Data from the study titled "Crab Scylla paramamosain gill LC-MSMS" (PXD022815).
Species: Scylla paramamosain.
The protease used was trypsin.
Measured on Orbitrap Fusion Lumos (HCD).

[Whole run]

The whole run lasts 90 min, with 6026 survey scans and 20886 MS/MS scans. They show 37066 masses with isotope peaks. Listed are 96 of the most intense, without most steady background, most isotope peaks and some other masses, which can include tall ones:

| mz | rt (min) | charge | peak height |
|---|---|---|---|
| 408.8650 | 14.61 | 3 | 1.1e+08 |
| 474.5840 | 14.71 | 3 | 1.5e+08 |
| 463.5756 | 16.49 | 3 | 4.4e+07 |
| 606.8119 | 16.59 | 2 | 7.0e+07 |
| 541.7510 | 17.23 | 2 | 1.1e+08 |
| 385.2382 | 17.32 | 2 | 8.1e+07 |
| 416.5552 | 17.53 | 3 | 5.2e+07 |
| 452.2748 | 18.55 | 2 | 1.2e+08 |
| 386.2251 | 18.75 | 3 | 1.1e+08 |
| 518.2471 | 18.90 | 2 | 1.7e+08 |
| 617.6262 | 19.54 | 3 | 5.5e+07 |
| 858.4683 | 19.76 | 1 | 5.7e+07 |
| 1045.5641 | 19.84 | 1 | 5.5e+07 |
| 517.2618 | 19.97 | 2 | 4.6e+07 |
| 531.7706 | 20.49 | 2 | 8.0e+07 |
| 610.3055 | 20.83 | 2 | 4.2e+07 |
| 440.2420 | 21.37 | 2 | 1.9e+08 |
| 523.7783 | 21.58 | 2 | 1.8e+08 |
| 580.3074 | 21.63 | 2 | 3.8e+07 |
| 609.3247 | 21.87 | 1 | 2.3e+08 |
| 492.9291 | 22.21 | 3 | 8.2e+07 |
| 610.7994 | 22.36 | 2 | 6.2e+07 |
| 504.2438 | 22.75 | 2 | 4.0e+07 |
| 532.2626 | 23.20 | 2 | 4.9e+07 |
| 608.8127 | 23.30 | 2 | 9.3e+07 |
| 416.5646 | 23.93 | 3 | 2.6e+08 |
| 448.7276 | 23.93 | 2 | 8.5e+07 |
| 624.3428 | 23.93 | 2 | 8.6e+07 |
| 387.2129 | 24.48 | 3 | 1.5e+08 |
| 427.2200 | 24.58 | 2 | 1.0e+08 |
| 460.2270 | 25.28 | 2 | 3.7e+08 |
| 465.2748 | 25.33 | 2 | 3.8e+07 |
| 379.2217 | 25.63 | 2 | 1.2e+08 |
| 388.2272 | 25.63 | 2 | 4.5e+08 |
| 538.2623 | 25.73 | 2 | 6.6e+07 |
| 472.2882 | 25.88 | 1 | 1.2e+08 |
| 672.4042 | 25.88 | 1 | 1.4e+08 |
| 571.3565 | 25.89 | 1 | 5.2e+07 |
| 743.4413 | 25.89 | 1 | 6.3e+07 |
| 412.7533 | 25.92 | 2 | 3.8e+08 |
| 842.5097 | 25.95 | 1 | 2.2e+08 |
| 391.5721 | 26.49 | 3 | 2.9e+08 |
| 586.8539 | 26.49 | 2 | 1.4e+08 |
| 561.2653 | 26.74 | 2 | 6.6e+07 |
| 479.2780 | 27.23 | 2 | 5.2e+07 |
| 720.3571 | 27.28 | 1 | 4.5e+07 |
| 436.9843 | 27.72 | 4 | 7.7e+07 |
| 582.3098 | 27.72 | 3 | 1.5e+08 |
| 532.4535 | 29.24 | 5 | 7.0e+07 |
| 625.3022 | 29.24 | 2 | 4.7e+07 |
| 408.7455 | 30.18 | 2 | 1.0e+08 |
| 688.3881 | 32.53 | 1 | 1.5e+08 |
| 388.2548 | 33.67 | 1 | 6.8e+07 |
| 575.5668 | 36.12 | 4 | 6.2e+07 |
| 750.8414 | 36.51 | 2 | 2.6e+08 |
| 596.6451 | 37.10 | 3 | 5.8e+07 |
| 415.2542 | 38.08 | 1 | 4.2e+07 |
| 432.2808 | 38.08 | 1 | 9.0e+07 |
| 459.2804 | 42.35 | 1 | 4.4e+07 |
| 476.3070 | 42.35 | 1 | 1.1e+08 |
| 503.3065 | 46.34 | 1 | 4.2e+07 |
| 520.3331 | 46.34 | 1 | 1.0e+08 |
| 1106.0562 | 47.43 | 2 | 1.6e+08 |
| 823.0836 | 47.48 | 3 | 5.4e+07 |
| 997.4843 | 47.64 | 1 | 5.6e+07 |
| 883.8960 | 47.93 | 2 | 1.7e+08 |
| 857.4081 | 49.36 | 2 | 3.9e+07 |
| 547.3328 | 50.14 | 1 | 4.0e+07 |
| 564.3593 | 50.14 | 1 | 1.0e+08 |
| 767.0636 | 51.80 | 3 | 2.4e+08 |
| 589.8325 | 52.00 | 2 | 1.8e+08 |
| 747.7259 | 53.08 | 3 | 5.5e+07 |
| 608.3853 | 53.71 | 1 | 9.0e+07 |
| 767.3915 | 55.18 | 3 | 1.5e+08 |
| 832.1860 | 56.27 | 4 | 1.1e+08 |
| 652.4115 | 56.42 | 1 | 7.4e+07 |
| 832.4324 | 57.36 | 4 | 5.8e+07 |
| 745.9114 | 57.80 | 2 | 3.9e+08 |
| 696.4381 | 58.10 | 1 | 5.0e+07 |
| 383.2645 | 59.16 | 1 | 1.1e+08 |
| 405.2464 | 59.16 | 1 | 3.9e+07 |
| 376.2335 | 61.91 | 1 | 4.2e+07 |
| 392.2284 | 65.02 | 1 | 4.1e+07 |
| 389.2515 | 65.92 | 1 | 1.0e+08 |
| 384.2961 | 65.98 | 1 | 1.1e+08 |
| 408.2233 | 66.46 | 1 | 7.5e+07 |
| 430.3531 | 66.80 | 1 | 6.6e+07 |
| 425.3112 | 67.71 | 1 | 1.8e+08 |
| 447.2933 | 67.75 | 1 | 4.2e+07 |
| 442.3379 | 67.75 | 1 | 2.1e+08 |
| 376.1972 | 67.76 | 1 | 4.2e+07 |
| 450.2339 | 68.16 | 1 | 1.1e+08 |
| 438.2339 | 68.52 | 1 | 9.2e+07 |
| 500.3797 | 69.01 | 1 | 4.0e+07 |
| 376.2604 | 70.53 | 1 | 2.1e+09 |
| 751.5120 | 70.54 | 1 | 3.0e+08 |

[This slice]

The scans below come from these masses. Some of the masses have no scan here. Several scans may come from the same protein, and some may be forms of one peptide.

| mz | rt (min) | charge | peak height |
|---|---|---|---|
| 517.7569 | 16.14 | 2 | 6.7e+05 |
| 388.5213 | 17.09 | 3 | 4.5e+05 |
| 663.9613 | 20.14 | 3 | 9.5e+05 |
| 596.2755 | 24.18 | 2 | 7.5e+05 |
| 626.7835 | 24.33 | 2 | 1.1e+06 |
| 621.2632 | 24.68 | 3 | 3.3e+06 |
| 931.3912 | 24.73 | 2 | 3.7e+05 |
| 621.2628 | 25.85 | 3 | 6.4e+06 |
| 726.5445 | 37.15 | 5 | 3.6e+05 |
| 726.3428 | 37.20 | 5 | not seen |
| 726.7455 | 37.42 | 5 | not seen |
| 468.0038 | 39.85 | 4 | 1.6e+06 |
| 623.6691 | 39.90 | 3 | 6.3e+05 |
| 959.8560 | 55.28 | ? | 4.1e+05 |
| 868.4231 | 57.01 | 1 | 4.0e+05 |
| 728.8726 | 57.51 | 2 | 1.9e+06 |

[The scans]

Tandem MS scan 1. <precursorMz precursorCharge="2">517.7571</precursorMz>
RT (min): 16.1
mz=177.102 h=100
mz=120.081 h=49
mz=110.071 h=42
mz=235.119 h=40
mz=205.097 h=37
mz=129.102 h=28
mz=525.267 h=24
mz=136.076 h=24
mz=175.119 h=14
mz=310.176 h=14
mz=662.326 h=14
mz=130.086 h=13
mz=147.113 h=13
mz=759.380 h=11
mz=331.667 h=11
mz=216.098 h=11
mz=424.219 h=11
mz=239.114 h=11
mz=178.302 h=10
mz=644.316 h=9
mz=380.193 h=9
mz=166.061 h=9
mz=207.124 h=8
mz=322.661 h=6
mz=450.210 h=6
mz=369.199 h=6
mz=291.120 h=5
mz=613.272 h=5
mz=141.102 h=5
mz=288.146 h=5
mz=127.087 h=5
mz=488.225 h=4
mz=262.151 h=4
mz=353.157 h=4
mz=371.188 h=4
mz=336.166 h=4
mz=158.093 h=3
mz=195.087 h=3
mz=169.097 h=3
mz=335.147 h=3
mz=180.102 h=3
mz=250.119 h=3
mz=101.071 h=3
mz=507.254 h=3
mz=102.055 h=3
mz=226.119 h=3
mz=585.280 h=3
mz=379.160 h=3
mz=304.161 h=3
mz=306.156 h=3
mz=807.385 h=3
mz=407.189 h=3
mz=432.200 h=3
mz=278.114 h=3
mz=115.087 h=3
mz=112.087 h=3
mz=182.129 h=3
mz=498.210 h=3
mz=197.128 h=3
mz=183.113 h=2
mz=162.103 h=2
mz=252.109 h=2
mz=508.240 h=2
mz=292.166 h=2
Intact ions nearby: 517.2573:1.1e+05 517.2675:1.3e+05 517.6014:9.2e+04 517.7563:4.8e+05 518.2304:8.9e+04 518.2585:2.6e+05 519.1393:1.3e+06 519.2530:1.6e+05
Fragment annotation: {"y1 +K": 147.11, "y2 +Y": 310.18, "y3 +N": 424.22, "y4 +T": 525.27, "y5 +H": 662.33, "y5²⁺": 331.67, "y6 +P": 759.38, "y6²⁺": 380.19, "b2 +GF": 205.10, "y1-H2O": 129.10, "y1-NH3": 130.09, "y2-H2O": 292.17, "y3-NH3": 407.19, "y4-H2O": 507.25, "y4-NH3": 508.24, "y5-H2O": 644.32, "y5-H2O²⁺": 322.66, "y6-H2O²⁺": 371.19, "a2": 177.10, "internal AP-CO": 141.10, "internal AP": 169.10, "internal PH-CO": 207.12, "internal TN": 216.10, "internal PH": 235.12, "internal HT": 239.11, "internal NY-CO": 250.12, "internal NY": 278.11, "internal APH": 306.16, "internal HTN-H2O": 335.15, "internal PHT": 336.17, "internal HTN": 353.16, "internal TNY": 379.16, "internal PHTN": 450.21, "internal PHTNY": 613.27, "imm. H": 110.07, "imm. F": 120.08, "imm. Y": 136.08}
Candidate: GFAPHTNYK
Estimated confidence: near certain, 99%

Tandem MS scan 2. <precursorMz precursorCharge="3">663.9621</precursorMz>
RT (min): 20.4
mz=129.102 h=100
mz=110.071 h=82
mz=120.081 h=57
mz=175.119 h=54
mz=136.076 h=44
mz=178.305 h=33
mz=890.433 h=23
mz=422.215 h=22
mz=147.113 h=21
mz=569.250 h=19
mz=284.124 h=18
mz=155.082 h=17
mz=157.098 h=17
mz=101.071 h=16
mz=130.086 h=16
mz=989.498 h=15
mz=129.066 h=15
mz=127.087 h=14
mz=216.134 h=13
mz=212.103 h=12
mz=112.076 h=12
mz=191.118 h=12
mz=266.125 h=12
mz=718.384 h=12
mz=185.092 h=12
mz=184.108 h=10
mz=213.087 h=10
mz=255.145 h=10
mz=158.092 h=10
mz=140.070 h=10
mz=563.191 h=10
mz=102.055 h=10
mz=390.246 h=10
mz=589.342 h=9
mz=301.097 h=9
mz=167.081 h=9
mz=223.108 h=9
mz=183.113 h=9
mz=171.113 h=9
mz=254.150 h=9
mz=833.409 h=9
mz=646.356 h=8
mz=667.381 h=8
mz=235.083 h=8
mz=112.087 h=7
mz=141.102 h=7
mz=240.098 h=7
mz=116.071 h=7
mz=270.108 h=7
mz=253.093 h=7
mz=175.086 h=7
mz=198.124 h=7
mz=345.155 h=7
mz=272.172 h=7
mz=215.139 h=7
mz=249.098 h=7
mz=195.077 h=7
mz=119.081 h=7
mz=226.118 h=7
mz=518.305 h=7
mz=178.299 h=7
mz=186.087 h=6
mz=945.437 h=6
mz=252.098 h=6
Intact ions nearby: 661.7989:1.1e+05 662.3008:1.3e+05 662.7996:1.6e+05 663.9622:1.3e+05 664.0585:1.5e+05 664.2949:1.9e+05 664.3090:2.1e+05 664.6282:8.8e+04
Fragment annotation: {"y1 +K": 147.11, "y6": 667.38, "y8 +M[Dioxidation]D": 945.44, "y1-H2O": 129.10, "y1-NH3": 130.09, "imm. Q": 101.07, "imm. E": 102.06, "imm. H": 110.07, "imm. F": 120.08}
Candidate: MTQTP[Oxidation]GEFHM[Dioxidation]DFTGSKK
Estimated confidence: long shot, 30%
Could also be: M[Oxidation]TQTPGEFHM[Dioxidation]DFTGSKK - long shot, 10%

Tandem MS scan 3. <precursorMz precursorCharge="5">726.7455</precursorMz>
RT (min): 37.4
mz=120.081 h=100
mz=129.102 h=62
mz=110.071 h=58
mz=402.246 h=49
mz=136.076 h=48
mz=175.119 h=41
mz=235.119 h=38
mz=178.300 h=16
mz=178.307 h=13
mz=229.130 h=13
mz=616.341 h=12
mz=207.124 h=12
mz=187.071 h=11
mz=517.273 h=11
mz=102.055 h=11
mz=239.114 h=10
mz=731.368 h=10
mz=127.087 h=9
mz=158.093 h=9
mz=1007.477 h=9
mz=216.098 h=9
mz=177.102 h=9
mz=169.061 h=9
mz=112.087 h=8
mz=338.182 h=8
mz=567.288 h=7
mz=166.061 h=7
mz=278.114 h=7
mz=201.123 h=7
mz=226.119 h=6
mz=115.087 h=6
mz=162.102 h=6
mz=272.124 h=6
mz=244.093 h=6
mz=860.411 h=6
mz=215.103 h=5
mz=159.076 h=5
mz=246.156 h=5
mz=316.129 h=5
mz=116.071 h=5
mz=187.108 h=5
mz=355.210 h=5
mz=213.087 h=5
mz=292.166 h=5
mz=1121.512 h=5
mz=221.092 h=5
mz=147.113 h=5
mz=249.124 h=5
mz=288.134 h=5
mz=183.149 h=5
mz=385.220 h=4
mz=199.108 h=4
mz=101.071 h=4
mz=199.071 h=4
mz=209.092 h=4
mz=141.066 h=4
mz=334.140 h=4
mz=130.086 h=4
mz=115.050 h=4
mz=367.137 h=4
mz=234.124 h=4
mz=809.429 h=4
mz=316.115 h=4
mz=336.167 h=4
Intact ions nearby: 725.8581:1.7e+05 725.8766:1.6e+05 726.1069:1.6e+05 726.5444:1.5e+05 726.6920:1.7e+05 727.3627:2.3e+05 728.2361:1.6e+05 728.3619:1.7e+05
Fragment annotation: {"y1 +R": 175.12, "y2 +A": 246.16, "y4 +GV": 402.25, "y5 +D": 517.27, "y6 +V": 616.34, "y7 +D": 731.37, "y8 +E": 860.41, "y9 +F": 1007.48, "y10 +N": 1121.51, "b2 +EG": 187.07, "b3 +F": 334.14, "y1-NH3": 158.09, "y2-NH3": 229.13, "y4-NH3": 385.22, "b2-H2O": 169.06, "b3-H2O": 316.13, "a1": 102.06, "a2": 159.08, "internal GG": 115.05, "internal DV-CO": 187.11, "internal PT": 199.11, "internal PH-CO": 207.12, "internal PD": 213.09, "internal DV": 215.10, "internal TN": 216.10, "internal YG": 221.09, "internal PH": 235.12, "internal HT": 239.11, "internal GGE": 244.09, "internal VDG": 272.12, "internal NY": 278.11, "internal YK": 292.17, "internal PHT": 336.17, "internal PTR": 355.21, "internal PTRPD": 567.29, "imm. H": 110.07, "imm. R-NH3": 112.09, "imm. F": 120.08, "imm. Y": 136.08}
Candidate: EGFAPHTNYKYGGEFPTRPDNKNFEDVDGVAR picked at isotope +2
Estimated confidence: very likely, 90%

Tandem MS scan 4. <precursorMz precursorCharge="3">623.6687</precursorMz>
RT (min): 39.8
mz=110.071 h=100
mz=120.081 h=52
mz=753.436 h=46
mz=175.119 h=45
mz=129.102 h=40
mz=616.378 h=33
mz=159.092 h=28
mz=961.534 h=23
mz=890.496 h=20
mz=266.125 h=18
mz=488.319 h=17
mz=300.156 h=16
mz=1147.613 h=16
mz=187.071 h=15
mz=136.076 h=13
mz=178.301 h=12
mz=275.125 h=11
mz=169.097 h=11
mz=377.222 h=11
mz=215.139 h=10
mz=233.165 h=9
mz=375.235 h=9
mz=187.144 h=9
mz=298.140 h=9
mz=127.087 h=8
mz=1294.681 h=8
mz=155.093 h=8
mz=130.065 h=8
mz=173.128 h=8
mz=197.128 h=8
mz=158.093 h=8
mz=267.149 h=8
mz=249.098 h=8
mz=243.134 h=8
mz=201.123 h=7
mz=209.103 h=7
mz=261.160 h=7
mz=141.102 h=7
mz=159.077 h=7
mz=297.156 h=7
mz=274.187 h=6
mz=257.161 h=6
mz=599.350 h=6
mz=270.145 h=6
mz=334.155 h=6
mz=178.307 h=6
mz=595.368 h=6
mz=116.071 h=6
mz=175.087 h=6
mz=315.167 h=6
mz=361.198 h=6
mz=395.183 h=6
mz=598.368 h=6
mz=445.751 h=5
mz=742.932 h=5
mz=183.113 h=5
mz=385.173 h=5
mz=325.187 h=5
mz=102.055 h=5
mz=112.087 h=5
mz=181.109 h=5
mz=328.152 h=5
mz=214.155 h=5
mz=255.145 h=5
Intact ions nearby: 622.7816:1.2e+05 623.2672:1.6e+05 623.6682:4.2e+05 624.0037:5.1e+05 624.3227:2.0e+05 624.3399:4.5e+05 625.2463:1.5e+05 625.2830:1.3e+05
Fragment annotation: {"y1 +R": 175.12, "y2 +V": 274.19, "y3 +T": 375.24, "y4 +L": 488.32, "y5 +Q": 616.38, "y6 +H": 753.44, "y6²⁺": 377.22, "y7 +H": 890.50, "y7²⁺": 445.75, "y8 +A": 961.53, "y9 +W": 1147.61, "y10 +F": 1294.68, "b3 +KGE": 315.17, "y1-NH3": 158.09, "y2-NH3": 257.16, "y5-H2O": 598.37, "y5-NH3": 599.35, "b2-NH3": 169.10, "b3-H2O": 297.16, "b3-NH3": 298.14, "internal GE-CO": 159.08, "internal TV-CO": 173.13, "internal AH-CO": 181.11, "internal TV-H2O": 183.11, "internal GE": 187.07, "internal LT-CO": 187.14, "internal LT-H2O": 197.13, "internal TV": 201.12, "internal AH": 209.10, "internal LT": 215.14, "internal LF-CO": 233.17, "internal EL": 243.13, "internal LF": 261.16, "internal HQ": 266.13, "internal HH": 275.13, "internal GEL": 300.16, "internal FW": 334.16, "internal WAH": 395.18, "imm. E": 102.06, "imm. H": 110.07, "imm. R-NH3": 112.09, "imm. F": 120.08, "imm. W": 159.09}
Candidate: KGELFFWAHHQLTVR
Estimated confidence: near certain, 99%

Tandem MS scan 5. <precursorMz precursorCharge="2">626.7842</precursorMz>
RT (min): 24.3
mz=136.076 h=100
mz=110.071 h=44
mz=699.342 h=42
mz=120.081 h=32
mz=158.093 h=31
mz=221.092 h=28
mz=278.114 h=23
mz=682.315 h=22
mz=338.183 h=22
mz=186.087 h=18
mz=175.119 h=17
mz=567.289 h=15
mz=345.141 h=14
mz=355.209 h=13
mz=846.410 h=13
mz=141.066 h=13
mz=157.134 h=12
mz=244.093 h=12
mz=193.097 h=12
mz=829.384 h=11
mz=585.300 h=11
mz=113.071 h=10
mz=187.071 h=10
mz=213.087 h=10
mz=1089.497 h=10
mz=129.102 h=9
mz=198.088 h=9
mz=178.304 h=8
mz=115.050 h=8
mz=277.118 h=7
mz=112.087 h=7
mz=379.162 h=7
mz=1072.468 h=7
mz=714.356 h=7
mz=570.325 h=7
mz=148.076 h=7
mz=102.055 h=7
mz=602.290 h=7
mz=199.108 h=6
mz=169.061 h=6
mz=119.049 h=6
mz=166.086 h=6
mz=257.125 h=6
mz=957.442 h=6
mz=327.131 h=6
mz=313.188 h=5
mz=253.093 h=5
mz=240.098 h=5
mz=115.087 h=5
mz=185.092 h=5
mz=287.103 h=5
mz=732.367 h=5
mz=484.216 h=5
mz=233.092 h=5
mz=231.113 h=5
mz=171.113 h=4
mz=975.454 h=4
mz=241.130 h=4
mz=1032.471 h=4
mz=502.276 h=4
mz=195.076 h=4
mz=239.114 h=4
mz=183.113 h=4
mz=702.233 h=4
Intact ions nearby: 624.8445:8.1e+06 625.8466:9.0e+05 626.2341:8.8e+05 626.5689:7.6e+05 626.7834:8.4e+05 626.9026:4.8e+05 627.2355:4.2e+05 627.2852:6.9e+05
Fragment annotation: {"y3 +PDN": 345.14, "y5 +TR": 602.29, "y6 +P": 699.34, "y7 +F": 846.41, "y8 +E": 975.45, "y9 +G": 1032.47, "y10 +G": 1089.50, "b2 +YG": 221.09, "b3 +G": 278.11, "y1-H2O": 115.05, "y3-H2O": 327.13, "y4-NH3": 484.22, "y6-NH3": 682.32, "y7-NH3": 829.38, "y8-H2O": 957.44, "y10-NH3": 1072.47, "a2": 193.10, "internal GE-H2O": 169.06, "internal PT-CO": 171.11, "internal PD-CO": 185.09, "internal GE": 187.07, "internal PT": 199.11, "internal PD": 213.09, "internal GGE": 244.09, "internal EF": 277.12, "internal PTR": 355.21, "internal FPTR": 502.28, "internal PTRPD": 567.29, "imm. E": 102.06, "imm. R-NH3": 112.09, "imm. F": 120.08, "imm. Y": 136.08}
Candidate: YGGEFPTRPDN
Estimated confidence: near certain, 99%

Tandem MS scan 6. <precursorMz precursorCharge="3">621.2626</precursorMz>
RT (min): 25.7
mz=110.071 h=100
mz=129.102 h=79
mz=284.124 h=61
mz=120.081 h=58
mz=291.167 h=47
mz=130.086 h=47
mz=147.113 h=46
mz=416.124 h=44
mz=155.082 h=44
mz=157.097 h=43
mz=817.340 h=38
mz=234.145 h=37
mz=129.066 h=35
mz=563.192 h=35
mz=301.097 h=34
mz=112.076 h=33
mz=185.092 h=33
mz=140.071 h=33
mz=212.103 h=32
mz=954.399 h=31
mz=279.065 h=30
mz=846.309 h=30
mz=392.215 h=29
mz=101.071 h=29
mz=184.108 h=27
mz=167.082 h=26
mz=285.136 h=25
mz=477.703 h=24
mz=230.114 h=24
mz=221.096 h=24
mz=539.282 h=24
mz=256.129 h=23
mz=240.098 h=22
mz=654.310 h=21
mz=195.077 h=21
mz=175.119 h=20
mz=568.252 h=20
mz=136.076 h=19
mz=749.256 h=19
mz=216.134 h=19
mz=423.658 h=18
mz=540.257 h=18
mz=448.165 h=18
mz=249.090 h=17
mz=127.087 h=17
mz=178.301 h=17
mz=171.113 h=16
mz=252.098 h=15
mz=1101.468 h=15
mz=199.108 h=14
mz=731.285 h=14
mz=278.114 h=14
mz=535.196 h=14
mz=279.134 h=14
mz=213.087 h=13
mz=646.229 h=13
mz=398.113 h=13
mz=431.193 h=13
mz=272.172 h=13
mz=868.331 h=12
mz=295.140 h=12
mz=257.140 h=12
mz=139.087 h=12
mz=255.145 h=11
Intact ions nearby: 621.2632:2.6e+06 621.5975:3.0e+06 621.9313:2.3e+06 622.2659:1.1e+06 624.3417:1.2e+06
Fragment annotation: {"y1 +K": 147.11, "y2 +S": 234.15, "y3 +G": 291.17, "y4 +T": 392.22, "y5 +F": 539.28, "y6 +D": 654.31, "y7 +M[Dioxidation]": 817.34, "y8 +H": 954.40, "y8²⁺": 477.70, "y9 +F": 1101.47, "b2 +M[Oxidation]T": 249.09, "y1-H2O": 129.10, "y1-NH3": 130.09, "y2-H2O": 216.13, "b2-CH4SO": 185.09, "a2": 221.10, "internal TPG": 256.13, "internal PGE": 284.12, "internal HM[Dioxidation]D": 416.12, "internal PGEF": 431.19, "internal FHM[Dioxidation]": 448.17, "internal FHM[Dioxidation]D": 563.19, "internal PGEFH": 568.25, "internal PGEFHM[Dioxidation]": 731.29, "imm. Q": 101.07, "imm. H": 110.07, "imm. F": 120.08}
Candidate: M[Oxidation]TQTPGEFHM[Dioxidation]DFTGSK
Estimated confidence: very likely, 85%
Could also be: MTQTP[Oxidation]GEFHM[Dioxidation]DFTGSK - long shot, 5%

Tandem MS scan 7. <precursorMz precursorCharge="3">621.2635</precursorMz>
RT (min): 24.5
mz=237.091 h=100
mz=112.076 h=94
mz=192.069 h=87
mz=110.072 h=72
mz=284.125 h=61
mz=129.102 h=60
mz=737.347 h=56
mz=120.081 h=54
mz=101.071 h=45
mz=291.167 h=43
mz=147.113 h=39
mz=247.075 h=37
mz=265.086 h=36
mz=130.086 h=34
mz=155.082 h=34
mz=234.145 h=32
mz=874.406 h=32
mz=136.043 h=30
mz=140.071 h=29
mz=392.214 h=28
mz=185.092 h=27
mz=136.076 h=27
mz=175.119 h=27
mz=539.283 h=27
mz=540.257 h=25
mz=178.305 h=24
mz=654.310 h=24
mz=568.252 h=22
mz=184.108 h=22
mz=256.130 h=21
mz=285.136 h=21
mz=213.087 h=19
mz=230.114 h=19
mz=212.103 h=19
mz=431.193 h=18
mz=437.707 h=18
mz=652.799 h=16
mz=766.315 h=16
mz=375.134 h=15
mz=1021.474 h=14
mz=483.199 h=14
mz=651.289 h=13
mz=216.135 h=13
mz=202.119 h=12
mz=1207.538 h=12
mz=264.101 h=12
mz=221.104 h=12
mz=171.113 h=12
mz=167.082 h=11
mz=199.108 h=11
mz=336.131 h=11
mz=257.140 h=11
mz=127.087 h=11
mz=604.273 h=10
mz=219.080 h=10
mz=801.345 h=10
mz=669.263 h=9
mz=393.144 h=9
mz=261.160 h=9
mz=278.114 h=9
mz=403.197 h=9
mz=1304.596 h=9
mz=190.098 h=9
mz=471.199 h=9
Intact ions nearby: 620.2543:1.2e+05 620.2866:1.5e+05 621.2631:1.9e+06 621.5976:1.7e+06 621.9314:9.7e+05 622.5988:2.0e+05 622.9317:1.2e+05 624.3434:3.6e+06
Same precursor as scan 6. A modification may sit on another residue here, which would move the fragments between the two sites. Shared peaks include scan 6's y1, y2, y3, y4, y5 and y6.
Fragment annotation: {"y1 +K": 147.11, "y2 +S": 234.15, "y3 +G": 291.17, "y4 +T": 392.21, "y5 +F": 539.28, "y6 +D": 654.31, "y7 +M[Oxidation]": 801.35, "b2 +M[Dioxidation]T": 265.09, "b3 +Q": 393.14, "y1-H2O": 129.10, "y1-NH3": 130.09, "y2-H2O": 216.14, "y7-CH4SO": 737.35, "y8-CH4SO": 874.41, "y9-CH4SO": 1021.47, "y11-CH4SO": 1207.54, "y12-CH4SO": 1304.60, "b2-H2O": 247.08, "b3-H2O": 375.13, "a1": 136.04, "a2": 237.09, "internal TPG": 256.13, "internal PGE": 284.13, "internal PGEF": 431.19, "internal GEFH": 471.20, "internal PGEFH": 568.25, "imm. Q": 101.07, "imm. H": 110.07, "imm. F": 120.08}
Candidate: M[Dioxidation]TQTPGEFHM[Oxidation]DFTGSK
Estimated confidence: very likely, 85%

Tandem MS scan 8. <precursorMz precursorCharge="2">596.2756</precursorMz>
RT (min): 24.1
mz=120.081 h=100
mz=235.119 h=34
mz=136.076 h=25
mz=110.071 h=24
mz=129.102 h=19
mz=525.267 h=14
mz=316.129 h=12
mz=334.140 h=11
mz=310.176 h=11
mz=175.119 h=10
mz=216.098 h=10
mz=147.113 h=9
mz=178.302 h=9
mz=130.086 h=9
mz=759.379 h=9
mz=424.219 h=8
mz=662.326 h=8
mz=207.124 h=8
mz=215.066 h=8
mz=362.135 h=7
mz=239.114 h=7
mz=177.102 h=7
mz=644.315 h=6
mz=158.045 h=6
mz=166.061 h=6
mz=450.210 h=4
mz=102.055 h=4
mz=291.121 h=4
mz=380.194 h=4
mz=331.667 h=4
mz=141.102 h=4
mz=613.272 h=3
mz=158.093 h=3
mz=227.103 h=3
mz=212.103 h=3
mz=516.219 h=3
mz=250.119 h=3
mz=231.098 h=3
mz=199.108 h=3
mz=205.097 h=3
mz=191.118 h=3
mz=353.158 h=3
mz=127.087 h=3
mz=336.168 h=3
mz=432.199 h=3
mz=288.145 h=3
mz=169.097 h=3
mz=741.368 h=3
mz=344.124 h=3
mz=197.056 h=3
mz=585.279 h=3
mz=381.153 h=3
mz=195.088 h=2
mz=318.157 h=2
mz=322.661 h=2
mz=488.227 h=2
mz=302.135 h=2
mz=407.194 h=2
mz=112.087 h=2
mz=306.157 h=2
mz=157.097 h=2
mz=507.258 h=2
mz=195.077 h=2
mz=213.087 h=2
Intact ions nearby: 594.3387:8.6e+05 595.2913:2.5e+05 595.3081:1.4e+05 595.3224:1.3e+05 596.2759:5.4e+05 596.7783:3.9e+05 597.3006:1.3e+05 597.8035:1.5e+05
Relative to scan 1, this peptide measures about 157.04 Da heavier. Recurring here: scan 1's y1, y2, y3, y4, y5, y5²⁺, y6 and y6²⁺. Moved by the same mass: scan 1's b2 to 362.14 (b3 here).
Fragment annotation: {"y1 +K": 147.11, "y2 +Y": 310.18, "y3 +N": 424.22, "y4 +T": 525.27, "y5 +H": 662.33, "y5²⁺": 331.67, "y6 +P": 759.38, "y6²⁺": 380.19, "b1 +[Formyl]-E": 158.05, "b2 +G": 215.07, "b3 +F": 362.14, "y1-H2O": 129.10, "y1-NH3": 130.09, "y3-NH3": 407.19, "y4-H2O": 507.26, "y5-H2O": 644.32, "y5-H2O²⁺": 322.66, "y6-H2O": 741.37, "b2-H2O": 197.06, "b3-H2O": 344.12, "internal AP-CO": 141.10, "internal AP": 169.10, "internal GF-CO": 177.10, "internal GF": 205.10, "internal PH-CO": 207.12, "internal TN": 216.10, "internal PH": 235.12, "internal HT": 239.11, "internal APH": 306.16, "internal PHT-H2O": 318.16, "internal PHT": 336.17, "internal HTN": 353.16, "internal PHTN": 450.21, "internal HTNY": 516.22, "internal PHTNY": 613.27, "imm. E": 102.06, "imm. H": 110.07, "imm. F": 120.08, "imm. Y": 136.08}
Candidate: [Formyl]-EGFAPHTNYK
Estimated confidence: very likely, 90%

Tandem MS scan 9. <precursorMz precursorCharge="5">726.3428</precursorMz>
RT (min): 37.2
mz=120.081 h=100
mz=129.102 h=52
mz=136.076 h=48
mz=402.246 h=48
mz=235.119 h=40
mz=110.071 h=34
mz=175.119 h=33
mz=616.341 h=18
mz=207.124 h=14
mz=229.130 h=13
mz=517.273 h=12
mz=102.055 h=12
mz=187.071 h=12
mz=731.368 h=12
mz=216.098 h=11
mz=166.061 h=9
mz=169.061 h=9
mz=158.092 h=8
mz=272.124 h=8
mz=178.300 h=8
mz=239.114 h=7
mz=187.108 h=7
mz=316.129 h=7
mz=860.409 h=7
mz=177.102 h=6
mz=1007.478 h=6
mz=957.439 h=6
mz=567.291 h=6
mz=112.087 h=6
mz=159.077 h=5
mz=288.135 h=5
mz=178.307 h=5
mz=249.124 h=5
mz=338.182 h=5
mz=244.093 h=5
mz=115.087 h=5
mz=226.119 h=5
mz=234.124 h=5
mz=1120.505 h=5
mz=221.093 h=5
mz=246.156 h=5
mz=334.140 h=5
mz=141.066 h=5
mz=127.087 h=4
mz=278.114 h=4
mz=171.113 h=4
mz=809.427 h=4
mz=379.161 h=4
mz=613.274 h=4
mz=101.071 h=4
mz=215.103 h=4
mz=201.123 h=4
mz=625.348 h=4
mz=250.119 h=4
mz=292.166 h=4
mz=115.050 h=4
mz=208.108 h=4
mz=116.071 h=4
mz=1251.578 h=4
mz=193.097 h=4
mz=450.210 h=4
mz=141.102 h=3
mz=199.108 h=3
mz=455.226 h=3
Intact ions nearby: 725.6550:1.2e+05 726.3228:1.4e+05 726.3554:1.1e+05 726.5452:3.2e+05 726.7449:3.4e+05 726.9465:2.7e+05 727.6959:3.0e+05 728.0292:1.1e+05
Fragment annotation: {"y1 +R": 175.12, "y2 +A": 246.16, "y4 +GV": 402.25, "y5 +D": 517.27, "y6 +V": 616.34, "y7 +D": 731.37, "y8 +E": 860.41, "y9 +F": 1007.48, "y12³⁺ +NKN": 455.23, "b2 +EG": 187.07, "b3 +F": 334.14, "y1-NH3": 158.09, "y2-NH3": 229.13, "b2-H2O": 169.06, "b3-H2O": 316.13, "a1": 102.06, "a2": 159.08, "internal GG": 115.05, "internal VA": 171.11, "internal DV-CO": 187.11, "internal YG-CO": 193.10, "internal PT": 199.11, "internal PH-CO": 207.12, "internal DV": 215.10, "internal TN": 216.10, "internal YG": 221.09, "internal PH": 235.12, "internal HT": 239.11, "internal GGE": 244.09, "internal NY-CO": 250.12, "internal VDG": 272.12, "internal NY": 278.11, "internal YK": 292.17, "internal TNY": 379.16, "internal PHTN": 450.21, "internal PTRPD": 567.29, "internal PHTNY": 613.27, "imm. H": 110.07, "imm. R-NH3": 112.09, "imm. F": 120.08, "imm. Y": 136.08}
Candidate: EGFAPHTNYKYGGEFPTRPDNKNFEDVDGVAR
Estimated confidence: very likely, 90%

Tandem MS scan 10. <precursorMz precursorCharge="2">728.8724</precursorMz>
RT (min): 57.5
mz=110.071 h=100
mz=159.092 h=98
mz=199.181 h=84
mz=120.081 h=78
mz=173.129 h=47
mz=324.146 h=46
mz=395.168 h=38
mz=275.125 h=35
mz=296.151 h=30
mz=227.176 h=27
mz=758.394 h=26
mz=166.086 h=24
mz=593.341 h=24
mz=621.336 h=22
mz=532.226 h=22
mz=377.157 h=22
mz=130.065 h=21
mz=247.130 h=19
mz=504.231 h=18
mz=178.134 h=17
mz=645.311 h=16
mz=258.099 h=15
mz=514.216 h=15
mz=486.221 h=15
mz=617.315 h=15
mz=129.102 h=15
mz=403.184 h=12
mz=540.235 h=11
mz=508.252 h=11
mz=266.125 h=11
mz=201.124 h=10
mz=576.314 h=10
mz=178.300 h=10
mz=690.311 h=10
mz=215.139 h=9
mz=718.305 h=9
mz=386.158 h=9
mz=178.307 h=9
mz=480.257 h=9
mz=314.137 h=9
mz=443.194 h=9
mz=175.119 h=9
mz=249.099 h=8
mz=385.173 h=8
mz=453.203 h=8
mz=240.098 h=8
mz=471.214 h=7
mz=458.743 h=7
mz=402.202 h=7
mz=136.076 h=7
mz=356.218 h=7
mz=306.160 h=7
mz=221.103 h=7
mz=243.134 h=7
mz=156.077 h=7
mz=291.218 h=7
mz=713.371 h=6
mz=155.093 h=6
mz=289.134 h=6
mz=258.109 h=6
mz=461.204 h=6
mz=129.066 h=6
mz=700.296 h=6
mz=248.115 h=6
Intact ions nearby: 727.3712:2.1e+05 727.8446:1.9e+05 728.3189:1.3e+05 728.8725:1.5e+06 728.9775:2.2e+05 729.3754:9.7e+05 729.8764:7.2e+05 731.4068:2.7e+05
Fragment annotation: {"y1 +F": 166.09, "b2 +LL": 227.18, "b3 +E": 356.22, "b5 +QH": 621.34, "b6 +H": 758.39, "a2": 199.18, "a5": 593.34, "internal EQH-H2O": 377.16, "internal EQH": 395.17, "internal QHH": 403.18, "internal HHW": 461.20, "internal HWF": 471.21, "internal LEQH": 508.25, "internal EQHH": 532.23, "imm. H": 110.07, "imm. F": 120.08, "imm. W": 159.09}
Candidate: LLEQHHWFSLF
Estimated confidence: long shot, 30%

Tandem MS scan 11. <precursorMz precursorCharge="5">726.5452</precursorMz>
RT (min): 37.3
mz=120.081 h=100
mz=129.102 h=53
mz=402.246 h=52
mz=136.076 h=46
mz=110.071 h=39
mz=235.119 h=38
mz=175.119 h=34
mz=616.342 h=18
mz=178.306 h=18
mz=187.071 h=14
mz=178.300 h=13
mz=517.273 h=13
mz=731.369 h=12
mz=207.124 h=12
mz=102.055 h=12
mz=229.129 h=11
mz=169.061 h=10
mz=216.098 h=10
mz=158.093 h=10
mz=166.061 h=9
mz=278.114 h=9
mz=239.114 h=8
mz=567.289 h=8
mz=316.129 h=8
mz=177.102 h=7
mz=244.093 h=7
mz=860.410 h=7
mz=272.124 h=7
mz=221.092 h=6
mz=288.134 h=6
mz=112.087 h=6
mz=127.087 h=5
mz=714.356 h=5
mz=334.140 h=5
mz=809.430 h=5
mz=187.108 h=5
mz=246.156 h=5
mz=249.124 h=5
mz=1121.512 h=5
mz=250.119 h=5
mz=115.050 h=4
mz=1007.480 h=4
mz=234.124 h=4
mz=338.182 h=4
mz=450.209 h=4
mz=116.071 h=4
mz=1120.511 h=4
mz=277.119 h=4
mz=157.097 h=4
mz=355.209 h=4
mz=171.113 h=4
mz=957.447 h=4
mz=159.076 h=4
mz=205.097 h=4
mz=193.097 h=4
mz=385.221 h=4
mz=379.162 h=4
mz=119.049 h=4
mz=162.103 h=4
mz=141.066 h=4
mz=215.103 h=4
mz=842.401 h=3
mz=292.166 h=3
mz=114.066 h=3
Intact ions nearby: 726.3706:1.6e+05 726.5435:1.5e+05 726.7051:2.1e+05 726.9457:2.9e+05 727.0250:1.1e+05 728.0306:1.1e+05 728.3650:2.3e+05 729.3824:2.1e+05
Fragment annotation: {"y1 +R": 175.12, "y2 +A": 246.16, "y4 +GV": 402.25, "y5 +D": 517.27, "y6 +V": 616.34, "y7 +D": 731.37, "y8 +E": 860.41, "y9 +F": 1007.48, "b2 +EG": 187.07, "b3 +F": 334.14, "y1-NH3": 158.09, "y2-NH3": 229.13, "y4-NH3": 385.22, "y8-H2O": 842.40, "b2-H2O": 169.06, "b3-H2O": 316.13, "a1": 102.06, "a2": 159.08, "internal GG": 115.05, "internal GV-CO": 129.10, "internal GV": 157.10, "internal VA": 171.11, "internal GF-CO": 177.10, "internal DV-CO": 187.11, "internal YG-CO": 193.10, "internal GF": 205.10, "internal PH-CO": 207.12, "internal DV": 215.10, "internal TN": 216.10, "internal YG": 221.09, "internal PH": 235.12, "internal HT": 239.11, "internal GGE": 244.09, "internal EF-CO": 249.12, "internal NY-CO": 250.12, "internal VDG": 272.12, "internal EF": 277.12, "internal NY": 278.11, "internal YK": 292.17, "internal PTR": 355.21, "internal TNY": 379.16, "internal PHTN": 450.21, "internal PTRPD": 567.29, "imm. H": 110.07, "imm. R-NH3": 112.09, "imm. F": 120.08, "imm. Y": 136.08}
Candidate: EGFAPHTNYKYGGEFPTRPDNKNFEDVDGVAR picked at isotope +1
Estimated confidence: very likely, 90%

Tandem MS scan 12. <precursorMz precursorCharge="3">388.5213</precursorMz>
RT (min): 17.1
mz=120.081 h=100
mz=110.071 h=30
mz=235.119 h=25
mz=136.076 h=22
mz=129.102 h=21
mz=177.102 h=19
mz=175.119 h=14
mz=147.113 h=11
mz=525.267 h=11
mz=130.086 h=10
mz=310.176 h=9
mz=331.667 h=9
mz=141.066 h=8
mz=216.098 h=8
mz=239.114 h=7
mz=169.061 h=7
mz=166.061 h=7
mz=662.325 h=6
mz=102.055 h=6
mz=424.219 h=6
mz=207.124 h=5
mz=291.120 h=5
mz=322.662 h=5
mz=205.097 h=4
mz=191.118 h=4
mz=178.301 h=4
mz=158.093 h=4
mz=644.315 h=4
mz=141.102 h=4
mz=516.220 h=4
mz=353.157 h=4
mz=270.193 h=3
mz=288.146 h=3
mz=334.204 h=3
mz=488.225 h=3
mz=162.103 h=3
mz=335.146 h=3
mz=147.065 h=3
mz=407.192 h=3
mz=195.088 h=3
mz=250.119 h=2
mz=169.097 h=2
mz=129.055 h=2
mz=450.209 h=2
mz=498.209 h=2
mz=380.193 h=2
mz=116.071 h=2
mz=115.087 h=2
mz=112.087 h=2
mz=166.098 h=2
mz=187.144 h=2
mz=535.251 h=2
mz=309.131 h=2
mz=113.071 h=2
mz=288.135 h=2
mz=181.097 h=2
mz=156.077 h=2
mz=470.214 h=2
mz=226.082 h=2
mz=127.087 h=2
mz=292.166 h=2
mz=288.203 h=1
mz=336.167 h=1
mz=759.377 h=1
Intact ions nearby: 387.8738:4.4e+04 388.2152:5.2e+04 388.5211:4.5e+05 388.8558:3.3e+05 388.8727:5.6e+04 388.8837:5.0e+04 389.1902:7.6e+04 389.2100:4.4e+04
Relative to scan 8, this peptide measures about 27.99 Da lighter. Shared peaks include scan 8's y1, y2, y3, y4, y5, y5²⁺, y6 and y6²⁺.
Fragment annotation: {"y1 +K": 147.11, "y2 +Y": 310.18, "y3 +N": 424.22, "y4 +T": 525.27, "y5 +H": 662.33, "y5²⁺": 331.67, "y6 +P": 759.38, "y6²⁺": 380.19, "y1-H2O": 129.10, "y1-NH3": 130.09, "y2-H2O": 292.17, "y3-NH3": 407.19, "y5-H2O": 644.32, "y5-H2O²⁺": 322.66, "b2-H2O": 169.06, "a1": 102.06, "internal AP-CO": 141.10, "internal AP": 169.10, "internal GF-CO": 177.10, "internal GF": 205.10, "internal PH-CO": 207.12, "internal TN": 216.10, "internal PH": 235.12, "internal HT": 239.11, "internal HTN-H2O": 335.15, "internal PHT": 336.17, "internal HTN": 353.16, "internal PHTN": 450.21, "internal HTNY": 516.22, "imm. H": 110.07, "imm. F": 120.08, "imm. Y": 136.08}
Candidate: EGFAPHTNYK
Estimated confidence: near certain, 99%

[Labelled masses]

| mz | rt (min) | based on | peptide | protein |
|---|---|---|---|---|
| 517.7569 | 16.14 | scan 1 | GFAPHTNYK | Tyrosinase copper-binding domain-containing protein (A0AAW0UDF1) |
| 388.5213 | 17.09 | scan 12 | EGFAPHTNYK | Tyrosinase copper-binding domain-containing protein (A0AAW0UDF1) |
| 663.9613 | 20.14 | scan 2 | MTQTP[Oxidation]GEFHM[Dioxidation]DFTGSKK (only a guess) | Tyrosinase copper-binding domain-containing protein (A0AAW0UDF1), if the peptide is right |
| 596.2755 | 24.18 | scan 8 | [Formyl]-EGFAPHTNYK | Tyrosinase copper-binding domain-containing protein (A0AAW0UDF1) |
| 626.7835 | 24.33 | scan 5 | YGGEFPTRPDN | Tyrosinase copper-binding domain-containing protein (A0AAW0UDF1) |
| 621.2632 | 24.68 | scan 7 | M[Dioxidation]TQTPGEFHM[Oxidation]DFTGSK | Tyrosinase copper-binding domain-containing protein (A0AAW0UDF1) |
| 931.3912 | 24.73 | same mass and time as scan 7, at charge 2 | M[Dioxidation]TQTPGEFHM[Oxidation]DFTGSK | Tyrosinase copper-binding domain-containing protein (A0AAW0UDF1) |
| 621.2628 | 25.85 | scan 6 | M[Oxidation]TQTPGEFHM[Dioxidation]DFTGSK (site uncertain) | Tyrosinase copper-binding domain-containing protein (A0AAW0UDF1) |
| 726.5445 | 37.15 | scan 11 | EGFAPHTNYKYGGEFPTRPDNKNFEDVDGVAR picked at isotope +1 | Tyrosinase copper-binding domain-containing protein (A0AAW0UDF1) |
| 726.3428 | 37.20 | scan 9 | EGFAPHTNYKYGGEFPTRPDNKNFEDVDGVAR | Tyrosinase copper-binding domain-containing protein (A0AAW0UDF1) |
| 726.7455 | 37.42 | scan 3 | EGFAPHTNYKYGGEFPTRPDNKNFEDVDGVAR picked at isotope +2 | Tyrosinase copper-binding domain-containing protein (A0AAW0UDF1) |
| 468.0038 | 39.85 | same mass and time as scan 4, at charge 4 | KGELFFWAHHQLTVR | Tyrosinase copper-binding domain-containing protein (A0AAW0UDF1) |
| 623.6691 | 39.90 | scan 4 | KGELFFWAHHQLTVR | Tyrosinase copper-binding domain-containing protein (A0AAW0UDF1) |
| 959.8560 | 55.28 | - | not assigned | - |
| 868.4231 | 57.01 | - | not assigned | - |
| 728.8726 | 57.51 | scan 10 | LLEQHHWFSLF (only a guess) | Tyrosinase copper-binding domain-containing protein (A0AAW0UDF1), if the peptide is right |

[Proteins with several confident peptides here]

- Scans 1, 3, 4, 5, 6, 7, 8, 9, 11 and 12: 6 peptides of Tyrosinase copper-binding domain-containing protein (O3P69_004988, A0AAW0UDF1). These scans cover residues 175-190, 229-243 and 267-298 of its 834 residues. Scans 2 and 10 may belong here too.